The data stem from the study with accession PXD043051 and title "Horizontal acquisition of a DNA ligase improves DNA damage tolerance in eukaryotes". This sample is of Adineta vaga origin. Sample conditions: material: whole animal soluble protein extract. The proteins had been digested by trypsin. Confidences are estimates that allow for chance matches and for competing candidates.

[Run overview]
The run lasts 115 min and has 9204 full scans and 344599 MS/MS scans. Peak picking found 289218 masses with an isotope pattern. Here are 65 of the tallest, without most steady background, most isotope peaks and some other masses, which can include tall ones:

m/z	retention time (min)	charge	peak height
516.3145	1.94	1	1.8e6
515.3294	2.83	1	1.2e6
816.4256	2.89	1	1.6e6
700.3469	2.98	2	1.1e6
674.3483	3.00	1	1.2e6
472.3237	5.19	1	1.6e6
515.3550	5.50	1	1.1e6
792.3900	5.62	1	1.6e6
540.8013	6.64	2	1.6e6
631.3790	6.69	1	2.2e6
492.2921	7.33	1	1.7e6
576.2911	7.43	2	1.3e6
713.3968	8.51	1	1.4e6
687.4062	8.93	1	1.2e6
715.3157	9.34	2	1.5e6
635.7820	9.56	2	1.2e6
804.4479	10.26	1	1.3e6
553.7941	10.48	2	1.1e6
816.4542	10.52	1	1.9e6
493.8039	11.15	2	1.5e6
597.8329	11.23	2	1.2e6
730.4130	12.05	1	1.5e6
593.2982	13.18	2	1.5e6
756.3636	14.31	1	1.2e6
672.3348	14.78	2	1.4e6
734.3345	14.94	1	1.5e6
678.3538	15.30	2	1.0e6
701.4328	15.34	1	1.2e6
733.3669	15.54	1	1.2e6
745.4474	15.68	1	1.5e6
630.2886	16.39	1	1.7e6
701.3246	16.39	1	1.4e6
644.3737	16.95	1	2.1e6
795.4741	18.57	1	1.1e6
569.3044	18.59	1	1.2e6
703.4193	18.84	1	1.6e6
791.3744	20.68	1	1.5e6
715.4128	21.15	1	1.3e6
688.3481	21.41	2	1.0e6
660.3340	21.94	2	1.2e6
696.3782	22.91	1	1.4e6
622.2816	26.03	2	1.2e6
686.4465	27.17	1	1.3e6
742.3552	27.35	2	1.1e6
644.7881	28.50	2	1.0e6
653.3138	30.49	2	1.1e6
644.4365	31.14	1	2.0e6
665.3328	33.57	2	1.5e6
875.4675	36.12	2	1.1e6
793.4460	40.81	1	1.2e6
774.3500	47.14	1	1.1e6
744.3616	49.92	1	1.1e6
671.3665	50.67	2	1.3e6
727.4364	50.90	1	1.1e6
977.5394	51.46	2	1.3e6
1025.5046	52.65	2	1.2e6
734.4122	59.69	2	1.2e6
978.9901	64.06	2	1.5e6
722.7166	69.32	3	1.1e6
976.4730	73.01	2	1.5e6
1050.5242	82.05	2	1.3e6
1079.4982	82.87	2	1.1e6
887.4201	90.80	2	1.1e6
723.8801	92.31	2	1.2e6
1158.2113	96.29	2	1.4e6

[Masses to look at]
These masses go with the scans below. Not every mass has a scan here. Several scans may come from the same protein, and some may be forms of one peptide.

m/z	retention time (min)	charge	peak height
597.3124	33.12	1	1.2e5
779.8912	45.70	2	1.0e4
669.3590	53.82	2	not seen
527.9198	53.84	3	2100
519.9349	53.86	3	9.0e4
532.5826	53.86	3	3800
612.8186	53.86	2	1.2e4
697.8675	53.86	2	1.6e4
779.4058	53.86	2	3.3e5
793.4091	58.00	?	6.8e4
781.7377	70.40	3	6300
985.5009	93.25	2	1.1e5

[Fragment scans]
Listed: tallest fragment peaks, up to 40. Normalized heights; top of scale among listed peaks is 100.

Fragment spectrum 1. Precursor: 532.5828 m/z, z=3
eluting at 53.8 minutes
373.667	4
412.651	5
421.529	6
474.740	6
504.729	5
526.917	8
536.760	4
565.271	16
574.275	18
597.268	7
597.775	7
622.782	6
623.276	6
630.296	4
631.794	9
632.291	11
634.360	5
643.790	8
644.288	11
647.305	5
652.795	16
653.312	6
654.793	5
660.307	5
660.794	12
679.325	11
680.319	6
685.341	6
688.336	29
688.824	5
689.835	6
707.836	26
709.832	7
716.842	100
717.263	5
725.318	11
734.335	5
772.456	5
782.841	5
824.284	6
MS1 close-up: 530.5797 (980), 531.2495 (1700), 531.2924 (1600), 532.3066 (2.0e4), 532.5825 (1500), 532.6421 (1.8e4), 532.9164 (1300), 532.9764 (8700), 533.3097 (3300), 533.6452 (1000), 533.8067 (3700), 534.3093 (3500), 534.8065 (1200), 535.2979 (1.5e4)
Candidate sequences:
1. YGIDAEHIVNAVEK with a calcium ion in place of two protons (+37.947 Da); the site is not settled, probability 90%
Protein: transketolase (XAT740_LOCUS20457, A0A814S290, Adineta ricciae)
Explained peaks:
373.667	4 [?]
412.651	5 [b7++]
421.529	6 [y11+++]
474.740	6 [?]
504.729	5 [?]
526.917	8 [precursor-NH3+++]
536.760	4 [?]
565.271	16 [y10-H2O++]
574.275	18 [y10++]
597.268	7 [?]
597.775	7 [?]
622.782	6 [y11-H2O++]
623.276	6 [y11-NH3++]
630.296	4 [?]
631.794	9 [y11++]
632.291	11 [y11++ isotope]
634.360	5 [?]
643.790	8 [?]
644.288	11 [?]
647.305	5 [?]
652.795	16 [?]
653.312	6 [?]
654.793	5 [?]
660.307	5 [?]
660.794	12 [b12++]
679.325	11 [y12-H2O++]
680.319	6 [?]
685.341	6 [?]
688.336	29 [y12++]
688.824	5 [?]
689.835	6 [?]
707.836	26 [y13-H2O++]
709.832	7 [?]
716.842	100 [y13++]
717.263	5 [?]
725.318	11 [b13++]
734.335	5 [?]
772.456	5 [y7]
782.841	5 [?]
824.284	6 [b7]

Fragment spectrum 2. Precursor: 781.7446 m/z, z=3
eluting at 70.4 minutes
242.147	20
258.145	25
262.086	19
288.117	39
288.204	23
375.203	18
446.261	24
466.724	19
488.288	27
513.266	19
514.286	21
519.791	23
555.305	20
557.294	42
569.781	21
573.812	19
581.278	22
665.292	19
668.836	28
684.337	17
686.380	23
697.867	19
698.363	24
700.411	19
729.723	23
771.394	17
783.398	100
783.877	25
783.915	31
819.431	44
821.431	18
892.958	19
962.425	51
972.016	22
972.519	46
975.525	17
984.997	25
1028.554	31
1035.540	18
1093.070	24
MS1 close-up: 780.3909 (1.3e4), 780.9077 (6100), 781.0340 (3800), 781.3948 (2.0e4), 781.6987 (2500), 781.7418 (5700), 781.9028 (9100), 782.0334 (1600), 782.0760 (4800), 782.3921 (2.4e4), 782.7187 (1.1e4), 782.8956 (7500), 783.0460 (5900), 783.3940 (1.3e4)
Candidate sequences:
1. SAELLSK(cam)YGIDAEHIVNAVEK, probability 35%
Protein: transketolase (XAT740_LOCUS20457, A0A814S290, Adineta ricciae), if the peptide is right
Explained peaks:
242.147	20 [?]
258.145	25 [y2-H2O]
262.086	19 [?]
288.117	39 [b3]
288.204	23 [?]
375.203	18 [?]
446.261	24 [y4]
466.724	19 [?]
488.288	27 [?]
513.266	19 [?]
514.286	21 [b5]
519.791	23 [y9++]
555.305	20 [y10++]
557.294	42 [?]
569.781	21 [?]
573.812	19 [?]
581.278	22 [?]
665.292	19 [?]
668.836	28 [?]
684.337	17 [?]
686.380	23 [?]
697.867	19 [y13++]
698.363	24 [y13++ isotope]
700.411	19 [?]
729.723	23 [?]
771.394	17 [?]
783.398	100 [?]
783.877	25 [?]
783.915	31 [?]
819.431	44 [?]
821.431	18 [?]
892.958	19 [?]
962.425	51 [?]
972.016	22 [y17++]
972.519	46 [y17++ isotope]
975.525	17 [?]
984.997	25 [b18++]
1028.554	31 [y18++]
1035.540	18 [?]
1093.070	24 [y19++]

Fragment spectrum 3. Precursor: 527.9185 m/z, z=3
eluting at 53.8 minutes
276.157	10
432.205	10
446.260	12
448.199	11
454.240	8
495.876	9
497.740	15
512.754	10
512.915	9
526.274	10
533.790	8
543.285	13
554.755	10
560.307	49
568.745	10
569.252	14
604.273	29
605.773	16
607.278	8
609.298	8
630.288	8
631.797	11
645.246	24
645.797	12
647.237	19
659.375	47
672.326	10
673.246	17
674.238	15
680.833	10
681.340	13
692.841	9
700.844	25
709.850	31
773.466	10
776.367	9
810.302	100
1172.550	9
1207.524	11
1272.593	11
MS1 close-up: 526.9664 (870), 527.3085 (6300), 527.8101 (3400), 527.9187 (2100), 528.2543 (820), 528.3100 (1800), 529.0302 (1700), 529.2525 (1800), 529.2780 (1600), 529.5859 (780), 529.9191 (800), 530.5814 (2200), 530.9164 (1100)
Relative to scan 1, the neutral mass is about 13.99 Da lighter. Shifted by that mass, divided by the ion's charge: scan 1's b7 to 810.302, y12++ to 681.340, y13++ to 709.850.
Candidate sequences:
1. YGIDAEHIVNAVEK, carrying an aluminium ion in place of three protons (+23.958 Da) at an undetermined site, probability 90%
Protein: transketolase (XAT740_LOCUS20457, A0A814S290, Adineta ricciae)
Explained peaks:
276.157	10 [y2]
432.205	10 [?]
446.260	12 [y4]
448.199	11 [?]
454.240	8 [?]
495.876	9 [?]
497.740	15 [?]
512.754	10 [?]
512.915	9 [?]
526.274	10 [?]
533.790	8 [?]
543.285	13 [y5-NH3]
554.755	10 [?]
560.307	49 [y5]
568.745	10 [?]
569.252	14 [?]
604.273	29 [b11++]
605.773	16 [?]
607.278	8 [?]
609.298	8 [?]
630.288	8 [?]
631.797	11 [?]
645.246	24 [a6]
645.797	12 [?]
647.237	19 [?]
659.375	47 [y6]
672.326	10 [?]
673.246	17 [b6]
674.238	15 [?]
680.833	10 [?]
681.340	13 [y12++]
692.841	9 [?]
700.844	25 [y13-H2O++]
709.850	31 [y13++]
773.466	10 [?]
776.367	9 [?]
810.302	100 [b7]
1172.550	9 [?]
1207.524	11 [?]
1272.593	11 [?]

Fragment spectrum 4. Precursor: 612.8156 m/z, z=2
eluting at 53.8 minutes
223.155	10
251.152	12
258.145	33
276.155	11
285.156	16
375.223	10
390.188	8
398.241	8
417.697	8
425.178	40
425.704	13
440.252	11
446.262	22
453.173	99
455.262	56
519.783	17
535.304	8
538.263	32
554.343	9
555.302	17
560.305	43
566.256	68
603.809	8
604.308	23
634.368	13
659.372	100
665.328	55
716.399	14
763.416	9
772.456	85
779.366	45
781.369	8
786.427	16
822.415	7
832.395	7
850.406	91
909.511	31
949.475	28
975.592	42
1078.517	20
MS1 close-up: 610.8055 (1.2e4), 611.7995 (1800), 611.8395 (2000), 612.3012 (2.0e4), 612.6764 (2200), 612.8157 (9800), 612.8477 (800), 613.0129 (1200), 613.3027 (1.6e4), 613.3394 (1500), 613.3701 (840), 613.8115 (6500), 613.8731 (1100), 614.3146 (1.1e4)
Against scan 3, the neutral mass is about 357.12 Da lighter. The two peak together, so the shorter may have broken off the longer in the ion source. Shared peaks include scan 3's y2, y4, y5 and y6. Moved by the same mass, divided by the ion's charge: scan 3's b7 to 453.173 (b4 here), b11++ to 425.704 (b8++ here).
Candidate sequences:
1. DAEHIVNAVEK, probability 99%
Protein: transketolase (XAT740_LOCUS20457, A0A814S290, Adineta ricciae)
Explained peaks:
223.155	10 [internal HI-CO]
251.152	12 [internal HI]
258.145	33 [y2-H2O]
276.155	11 [y2]
285.156	16 [internal VNA]
375.223	10 [y3]
390.188	8 [b7++]
398.241	8 [internal IVNA]
417.697	8 [?]
425.178	40 [a4]
425.704	13 [b8++]
440.252	11 [?]
446.262	22 [y4]
453.173	99 [b4]
455.262	56 [y8++]
519.783	17 [y9++]
535.304	8 [?]
538.263	32 [a5]
554.343	9 [?]
555.302	17 [y10++]
560.305	43 [y5]
566.256	68 [b5]
603.809	8 [precursor-H2O++]
604.308	23 [precursor-NH3++]
634.368	13 [?]
659.372	100 [y6]
665.328	55 [b6]
716.399	14 [?]
763.416	9 [?]
772.456	85 [y7]
779.366	45 [b7]
781.369	8 [?]
786.427	16 [?]
822.415	7 [a8]
832.395	7 [b8-H2O]
850.406	91 [b8]
909.511	31 [y8]
949.475	28 [b9]
975.592	42 [?]
1078.517	20 [b10]

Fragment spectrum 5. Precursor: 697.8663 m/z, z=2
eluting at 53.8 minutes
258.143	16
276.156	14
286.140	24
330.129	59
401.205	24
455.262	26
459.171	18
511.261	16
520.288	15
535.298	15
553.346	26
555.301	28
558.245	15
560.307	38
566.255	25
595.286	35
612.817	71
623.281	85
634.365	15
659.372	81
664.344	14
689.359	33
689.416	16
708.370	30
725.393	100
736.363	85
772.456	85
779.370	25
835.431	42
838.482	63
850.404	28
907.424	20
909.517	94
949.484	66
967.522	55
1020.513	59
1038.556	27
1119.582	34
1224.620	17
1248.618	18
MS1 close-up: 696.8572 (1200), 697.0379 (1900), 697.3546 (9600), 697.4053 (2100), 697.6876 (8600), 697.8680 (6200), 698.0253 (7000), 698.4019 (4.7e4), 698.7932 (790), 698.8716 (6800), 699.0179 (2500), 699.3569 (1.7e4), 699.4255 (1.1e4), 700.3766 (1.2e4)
Against scan 4, this peptide measures about 170.10 Da heavier. The two peak together, so the shorter may have broken off the longer in the ion source. The peaks in common include that scan's y2, y5, y6, y7, y8, y8++ and y10++. Moved by the same mass: scan 4's b4 to 623.281 (b6 here), b5 to 736.363 (b7 here), b6 to 835.431 (b8 here), b7 to 949.484 (b9 here), b8 to 1020.513 (b10 here).
Candidate sequences:
1. GIDAEHIVNAVEK, probability 99%
Protein: transketolase (XAT740_LOCUS20457, A0A814S290, Adineta ricciae)
Explained peaks:
258.143	16 [a3]
276.156	14 [y2]
286.140	24 [b3]
330.129	59 [?]
401.205	24 [?]
455.262	26 [y8++]
459.171	18 [?]
511.261	16 [?]
520.288	15 [?]
535.298	15 [?]
553.346	26 [?]
555.301	28 [y10++]
558.245	15 [?]
560.307	38 [y5]
566.255	25 [?]
595.286	35 [a6]
612.817	71 [y11++]
623.281	85 [b6]
634.365	15 [?]
659.372	81 [y6]
664.344	14 [?]
689.359	33 [precursor-NH3++]
689.416	16 [?]
708.370	30 [a7]
725.393	100 [?]
736.363	85 [b7]
772.456	85 [y7]
779.370	25 [?]
835.431	42 [b8]
838.482	63 [?]
850.404	28 [?]
907.424	20 [?]
909.517	94 [y8]
949.484	66 [b9]
967.522	55 [?]
1020.513	59 [b10]
1038.556	27 [y9]
1119.582	34 [b11]
1224.620	17 [y11]
1248.618	18 [b12]

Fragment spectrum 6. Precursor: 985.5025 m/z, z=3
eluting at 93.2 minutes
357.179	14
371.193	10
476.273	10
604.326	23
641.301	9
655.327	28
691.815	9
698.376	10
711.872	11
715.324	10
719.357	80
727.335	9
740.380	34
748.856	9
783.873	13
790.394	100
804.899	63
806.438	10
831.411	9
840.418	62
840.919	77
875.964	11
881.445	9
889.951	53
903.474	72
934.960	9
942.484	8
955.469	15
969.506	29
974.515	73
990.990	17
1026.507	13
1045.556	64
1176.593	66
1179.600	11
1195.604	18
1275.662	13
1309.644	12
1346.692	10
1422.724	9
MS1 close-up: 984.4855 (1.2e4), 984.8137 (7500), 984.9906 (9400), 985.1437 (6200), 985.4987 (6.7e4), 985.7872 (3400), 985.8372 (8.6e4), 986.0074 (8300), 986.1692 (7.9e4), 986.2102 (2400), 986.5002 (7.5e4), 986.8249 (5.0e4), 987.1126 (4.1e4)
Candidate sequences: no confident match

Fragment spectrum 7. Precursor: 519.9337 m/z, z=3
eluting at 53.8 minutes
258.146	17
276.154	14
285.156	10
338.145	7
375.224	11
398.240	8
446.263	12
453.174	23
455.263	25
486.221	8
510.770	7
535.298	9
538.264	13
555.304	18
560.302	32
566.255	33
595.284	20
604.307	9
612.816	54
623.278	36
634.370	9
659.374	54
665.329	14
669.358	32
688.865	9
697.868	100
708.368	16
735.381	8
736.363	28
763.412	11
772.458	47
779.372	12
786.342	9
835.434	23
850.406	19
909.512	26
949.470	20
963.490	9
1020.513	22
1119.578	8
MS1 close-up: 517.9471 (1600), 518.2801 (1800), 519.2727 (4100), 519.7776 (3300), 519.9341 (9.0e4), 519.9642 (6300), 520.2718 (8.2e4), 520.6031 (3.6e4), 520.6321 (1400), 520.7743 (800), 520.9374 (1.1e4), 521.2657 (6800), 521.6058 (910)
Against scan 3, the neutral mass is about 23.95 Da lighter. Shared peaks include that scan's y2, y4, y5 and y6. Shifted by that mass, divided by the ion's charge: that scan's b7 to 786.342, y12++ to 669.358, y13++ to 697.868.
Candidate sequences:
1. YGIDAEHIVNAVEK, probability 99%
Protein: transketolase (XAT740_LOCUS20457, A0A814S290, Adineta ricciae)
Explained peaks:
258.146	17 [y2-H2O]
276.154	14 [y2]
285.156	10 [internal VNA]
338.145	7 [internal AEH]
375.224	11 [y3]
398.240	8 [internal IVNA]
446.263	12 [y4]
453.174	23 [internal DAEH]
455.263	25 [y8++]
486.221	8 [?]
510.770	7 [?]
535.298	9 [?]
538.264	13 [?]
555.304	18 [y10++]
560.302	32 [y5]
566.255	33 [?]
595.284	20 [?]
604.307	9 [y11-NH3++]
612.816	54 [y11++]
623.278	36 [?]
634.370	9 [?]
659.374	54 [y6]
665.329	14 [?]
669.358	32 [y12++]
688.865	9 [y13-H2O++]
697.868	100 [y13++]
708.368	16 [?]
735.381	8 [?]
736.363	28 [?]
763.412	11 [?]
772.458	47 [y7]
779.372	12 [?]
786.342	9 [b7]
835.434	23 [?]
850.406	19 [?]
909.512	26 [y8]
949.470	20 [?]
963.490	9 [?]
1020.513	22 [?]
1119.578	8 [?]

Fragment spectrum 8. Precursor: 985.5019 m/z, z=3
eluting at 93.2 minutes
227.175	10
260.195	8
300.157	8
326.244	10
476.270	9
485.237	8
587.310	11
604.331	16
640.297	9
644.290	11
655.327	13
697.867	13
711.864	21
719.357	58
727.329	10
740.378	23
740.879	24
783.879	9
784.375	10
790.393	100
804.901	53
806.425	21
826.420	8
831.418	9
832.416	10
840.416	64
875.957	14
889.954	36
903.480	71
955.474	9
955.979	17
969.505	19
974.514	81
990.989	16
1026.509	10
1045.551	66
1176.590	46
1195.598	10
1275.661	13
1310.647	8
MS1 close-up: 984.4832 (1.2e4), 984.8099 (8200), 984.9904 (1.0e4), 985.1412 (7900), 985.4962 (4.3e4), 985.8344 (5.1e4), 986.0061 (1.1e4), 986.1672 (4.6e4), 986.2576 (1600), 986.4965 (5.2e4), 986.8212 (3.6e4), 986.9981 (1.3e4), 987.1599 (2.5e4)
Candidate sequences: no reliable match

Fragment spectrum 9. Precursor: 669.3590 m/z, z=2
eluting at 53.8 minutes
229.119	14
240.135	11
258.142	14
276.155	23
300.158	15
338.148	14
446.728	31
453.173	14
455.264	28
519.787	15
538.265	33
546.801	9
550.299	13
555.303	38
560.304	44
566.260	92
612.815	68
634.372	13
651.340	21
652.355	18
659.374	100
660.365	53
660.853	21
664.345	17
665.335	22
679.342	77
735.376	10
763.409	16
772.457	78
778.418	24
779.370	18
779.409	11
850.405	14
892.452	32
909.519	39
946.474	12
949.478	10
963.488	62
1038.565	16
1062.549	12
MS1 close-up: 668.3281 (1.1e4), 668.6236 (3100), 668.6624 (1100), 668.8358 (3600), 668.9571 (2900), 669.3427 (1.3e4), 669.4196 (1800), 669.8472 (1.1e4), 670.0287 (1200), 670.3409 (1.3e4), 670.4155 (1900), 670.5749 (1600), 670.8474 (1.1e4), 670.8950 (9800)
Compared with scan 5, this peptide measures about 57.01 Da lighter. Shared peaks include that scan's y5, y6, y7, y8, y8++, y9, y10++ and y11++. Moved by the same mass: that scan's b3 to 229.119 (b2 here), b6 to 566.260 (b5 here), b7 to 679.342 (b6 here), b8 to 778.418 (b7 here), b9 to 892.452 (b8 here).
Candidate sequences:
1. IDAEHIVNAVEK, probability 99%
Protein: transketolase (XAT740_LOCUS20457, A0A814S290, Adineta ricciae)
Explained peaks:
229.119	14 [b2]
240.135	11 [?]
258.142	14 [y2-H2O]
276.155	23 [y2]
300.158	15 [b3]
338.148	14 [internal AEH]
446.728	31 [b8++]
453.173	14 [internal DAEH]
455.264	28 [y8++]
519.787	15 [y9++]
538.265	33 [a5]
546.801	9 [?]
550.299	13 [?]
555.303	38 [y10++]
560.304	44 [y5]
566.260	92 [b5]
612.815	68 [y11++]
634.372	13 [?]
651.340	21 [?]
652.355	18 [?]
659.374	100 [y6]
660.365	53 [?]
660.853	21 [precursor-NH3++]
664.345	17 [?]
665.335	22 [?]
679.342	77 [b6]
735.376	10 [?]
763.409	16 [?]
772.457	78 [y7]
778.418	24 [b7]
779.370	18 [?]
779.409	11 [?]
850.405	14 [?]
892.452	32 [b8]
909.519	39 [y8]
946.474	12 [b9-NH3]
949.478	10 [?]
963.488	62 [b9]
1038.565	16 [y9]
1062.549	12 [b10]

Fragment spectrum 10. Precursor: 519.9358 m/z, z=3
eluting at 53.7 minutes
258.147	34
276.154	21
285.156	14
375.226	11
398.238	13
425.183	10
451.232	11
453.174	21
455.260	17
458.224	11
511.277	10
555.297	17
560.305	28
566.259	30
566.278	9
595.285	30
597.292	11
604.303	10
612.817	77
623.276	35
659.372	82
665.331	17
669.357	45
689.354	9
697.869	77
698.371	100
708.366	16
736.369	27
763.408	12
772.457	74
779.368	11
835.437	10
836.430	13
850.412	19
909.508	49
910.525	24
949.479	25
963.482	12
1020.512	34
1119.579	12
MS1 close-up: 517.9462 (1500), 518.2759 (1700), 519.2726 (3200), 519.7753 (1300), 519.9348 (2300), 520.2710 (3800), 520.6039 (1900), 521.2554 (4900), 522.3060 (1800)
The same precursor as scan 7 and at about the same time. Recurring here: scan 7's y6, y7, y8, y8++, y10++, y11++, y12++ and y13++.
Candidate sequences:
1. YGIDAEHIVNAVEK, probability 99%
Protein: transketolase (XAT740_LOCUS20457, A0A814S290, Adineta ricciae)
Explained peaks:
258.147	34 [y2-H2O]
276.154	21 [y2]
285.156	14 [internal VNA]
375.226	11 [y3]
398.238	13 [internal IVNA]
425.183	10 [?]
451.232	11 [internal AEHI]
453.174	21 [internal DAEH]
455.260	17 [y8++]
458.224	11 [?]
511.277	10 [y9-NH3++]
555.297	17 [y10++]
560.305	28 [y5]
566.259	30 [?]
566.278	9 [?]
595.285	30 [?]
597.292	11 [?]
604.303	10 [y11-NH3++]
612.817	77 [y11++]
623.276	35 [?]
659.372	82 [y6]
665.331	17 [?]
669.357	45 [y12++]
689.354	9 [y13-NH3++]
697.869	77 [y13++]
698.371	100 [y13++ isotope]
708.366	16 [?]
736.369	27 [?]
763.408	12 [?]
772.457	74 [y7]
779.368	11 [?]
835.437	10 [?]
836.430	13 [?]
850.412	19 [?]
909.508	49 [y8]
910.525	24 [?]
949.479	25 [?]
963.482	12 [?]
1020.512	34 [?]
1119.579	12 [?]

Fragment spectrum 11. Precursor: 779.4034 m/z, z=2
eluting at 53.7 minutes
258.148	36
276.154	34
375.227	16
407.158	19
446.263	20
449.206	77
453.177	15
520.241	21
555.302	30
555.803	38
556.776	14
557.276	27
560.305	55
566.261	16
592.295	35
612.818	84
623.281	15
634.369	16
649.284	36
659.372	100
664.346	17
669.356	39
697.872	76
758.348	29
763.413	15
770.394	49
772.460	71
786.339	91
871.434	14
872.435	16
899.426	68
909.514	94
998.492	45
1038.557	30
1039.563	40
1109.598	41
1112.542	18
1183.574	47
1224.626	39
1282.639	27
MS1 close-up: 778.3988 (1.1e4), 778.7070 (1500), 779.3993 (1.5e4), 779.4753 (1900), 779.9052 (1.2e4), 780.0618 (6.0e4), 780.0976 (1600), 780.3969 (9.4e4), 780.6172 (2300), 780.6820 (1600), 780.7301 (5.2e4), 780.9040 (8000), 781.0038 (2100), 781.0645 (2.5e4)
The same neutral mass as scan 10, in a different charge state and at about the same time. Recurring here: scan 10's y5, y6, y7, y8, y10++, y11++, y12++ and y13++.
Candidate sequences:
1. YGIDAEHIVNAVEK, probability 99%
Protein: transketolase (XAT740_LOCUS20457, A0A814S290, Adineta ricciae)
Explained peaks:
258.148	36 [y2-H2O]
276.154	34 [y2]
375.227	16 [y3]
407.158	19 [?]
446.263	20 [y4]
449.206	77 [b4]
453.177	15 [?]
520.241	21 [b5]
555.302	30 [y10++]
555.803	38 [y10++ isotope]
556.776	14 [b10++]
557.276	27 [?]
560.305	55 [y5]
566.261	16 [?]
592.295	35 [b11++]
612.818	84 [y11++]
623.281	15 [?]
634.369	16 [?]
649.284	36 [b6]
659.372	100 [y6]
664.346	17 [?]
669.356	39 [y12++]
697.872	76 [y13++]
758.348	29 [a7]
763.413	15 [?]
770.394	49 [precursor-H2O++]
772.460	71 [y7]
786.339	91 [b7]
871.434	14 [a8]
872.435	16 [a8 isotope]
899.426	68 [b8]
909.514	94 [y8]
998.492	45 [b9]
1038.557	30 [y9]
1039.563	40 [?]
1109.598	41 [y10]
1112.542	18 [b10]
1183.574	47 [b11]
1224.626	39 [y11]
1282.639	27 [b12]

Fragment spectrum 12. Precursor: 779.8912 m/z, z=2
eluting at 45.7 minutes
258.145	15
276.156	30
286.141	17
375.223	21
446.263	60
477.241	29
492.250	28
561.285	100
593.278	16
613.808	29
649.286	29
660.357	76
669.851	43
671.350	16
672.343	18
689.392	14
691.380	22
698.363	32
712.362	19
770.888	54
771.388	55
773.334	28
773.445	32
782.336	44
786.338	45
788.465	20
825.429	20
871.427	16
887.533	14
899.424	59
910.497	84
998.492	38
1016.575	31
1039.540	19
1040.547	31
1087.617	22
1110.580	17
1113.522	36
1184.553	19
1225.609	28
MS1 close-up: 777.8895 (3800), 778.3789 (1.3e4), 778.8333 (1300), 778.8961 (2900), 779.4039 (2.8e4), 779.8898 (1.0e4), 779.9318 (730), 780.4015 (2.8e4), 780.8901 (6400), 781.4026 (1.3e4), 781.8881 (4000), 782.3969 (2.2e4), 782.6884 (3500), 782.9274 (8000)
Against scan 11, the neutral mass is about 0.98 Da heavier. Recurring here: that scan's b6, b7, b8, b9, y2, y3 and y4. Shifted by that mass: scan 11's b10 to 1113.522, b11 to 1184.553, y5 to 561.285, y6 to 660.357, y7 to 773.445.
Candidate sequences:
1. YGIDAEHIVN(deam)AVEK, probability 99%
Protein: transketolase (XAT740_LOCUS20457, A0A814S290, Adineta ricciae)
Explained peaks:
258.145	15 [y2-H2O]
276.156	30 [y2]
286.141	17 [internal GID]
375.223	21 [y3]
446.263	60 [y4]
477.241	29 [?]
492.250	28 [?]
561.285	100 [y5]
593.278	16 [?]
613.808	29 [?]
649.286	29 [b6]
660.357	76 [y6]
669.851	43 [y12++]
671.350	16 [?]
672.343	18 [?]
689.392	14 [?]
691.380	22 [?]
698.363	32 [y13++]
712.362	19 [?]
770.888	54 [precursor-H2O++]
771.388	55 [precursor-NH3++]
773.334	28 [?]
773.445	32 [y7]
782.336	44 [?]
786.338	45 [b7]
788.465	20 [?]
825.429	20 [?]
871.427	16 [a8]
887.533	14 [?]
899.424	59 [b8]
910.497	84 [y8]
998.492	38 [b9]
1016.575	31 [?]
1039.540	19 [y9]
1040.547	31 [?]
1087.617	22 [?]
1110.580	17 [y10]
1113.522	36 [b10]
1184.553	19 [b11]
1225.609	28 [y11]

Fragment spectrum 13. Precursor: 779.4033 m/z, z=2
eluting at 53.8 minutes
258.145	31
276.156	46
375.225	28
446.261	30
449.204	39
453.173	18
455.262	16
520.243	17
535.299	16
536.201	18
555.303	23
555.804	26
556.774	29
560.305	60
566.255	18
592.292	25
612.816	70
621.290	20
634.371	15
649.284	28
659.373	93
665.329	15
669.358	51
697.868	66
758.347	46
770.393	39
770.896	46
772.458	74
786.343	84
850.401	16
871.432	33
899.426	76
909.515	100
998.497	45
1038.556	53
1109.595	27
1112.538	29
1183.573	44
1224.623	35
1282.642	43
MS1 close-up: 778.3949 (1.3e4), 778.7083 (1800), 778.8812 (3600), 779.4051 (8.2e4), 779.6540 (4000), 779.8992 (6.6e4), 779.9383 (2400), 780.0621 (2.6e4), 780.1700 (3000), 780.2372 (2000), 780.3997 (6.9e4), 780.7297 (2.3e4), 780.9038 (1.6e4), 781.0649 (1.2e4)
The same precursor as scan 11 and at about the same time. Shared peaks include scan 11's y8, y9, y10, y10++, y11, y11++, y12++ and y13++.
Candidate sequences:
1. YGIDAEHIVNAVEK, probability 99%
Protein: transketolase (XAT740_LOCUS20457, A0A814S290, Adineta ricciae)
Explained peaks:
258.145	31 [y2-H2O]
276.156	46 [y2]
375.225	28 [y3]
446.261	30 [y4]
449.204	39 [b4]
453.173	18 [internal DAEH]
455.262	16 [y8++]
520.243	17 [b5]
535.299	16 [?]
536.201	18 [?]
555.303	23 [y10++]
555.804	26 [y10++ isotope]
556.774	29 [b10++]
560.305	60 [y5]
566.255	18 [?]
592.292	25 [b11++]
612.816	70 [y11++]
621.290	20 [a6]
634.371	15 [?]
649.284	28 [b6]
659.373	93 [y6]
665.329	15 [?]
669.358	51 [y12++]
697.868	66 [y13++]
758.347	46 [a7]
770.393	39 [precursor-H2O++]
770.896	46 [precursor-H2O++ isotope]
772.458	74 [y7]
786.343	84 [b7]
850.401	16 [?]
871.432	33 [a8]
899.426	76 [b8]
909.515	100 [y8]
998.497	45 [b9]
1038.556	53 [y9]
1109.595	27 [y10]
1112.538	29 [b10]
1183.573	44 [b11]
1224.623	35 [y11]
1282.642	43 [b12]

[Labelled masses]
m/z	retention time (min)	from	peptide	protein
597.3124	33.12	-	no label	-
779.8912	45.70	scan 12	YGIDAEHIVN(deam)AVEK	transketolase (A0A814S290)
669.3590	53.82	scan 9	IDAEHIVNAVEK	transketolase (A0A814S290)
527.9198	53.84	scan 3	YGIDAEHIVNAVEK, carrying an aluminium ion in place of three protons (+23.958 Da) at an undetermined site	transketolase (A0A814S290)
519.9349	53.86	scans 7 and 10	YGIDAEHIVNAVEK	transketolase (A0A814S290)
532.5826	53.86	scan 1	YGIDAEHIVNAVEK plus a calcium ion in place of two protons (+37.947 Da), site not determined	transketolase (A0A814S290)
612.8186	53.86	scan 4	DAEHIVNAVEK	transketolase (A0A814S290)
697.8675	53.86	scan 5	GIDAEHIVNAVEK	transketolase (A0A814S290)
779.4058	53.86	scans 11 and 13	YGIDAEHIVNAVEK	transketolase (A0A814S290)
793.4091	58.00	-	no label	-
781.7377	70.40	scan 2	SAELLSK(cam)YGIDAEHIVNAVEK (only a guess)	transketolase (A0A814S290), if the peptide is right
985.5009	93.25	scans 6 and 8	no label	-

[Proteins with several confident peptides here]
- Scans 1, 3, 4, 5, 7, 9, 10, 11, 12 and 13: 4 peptides of transketolase (XAT740_LOCUS20457, A0A814S290, Adineta ricciae). These scans cover residues 605-618 of its 620 residues. Scan 2 may belong here too.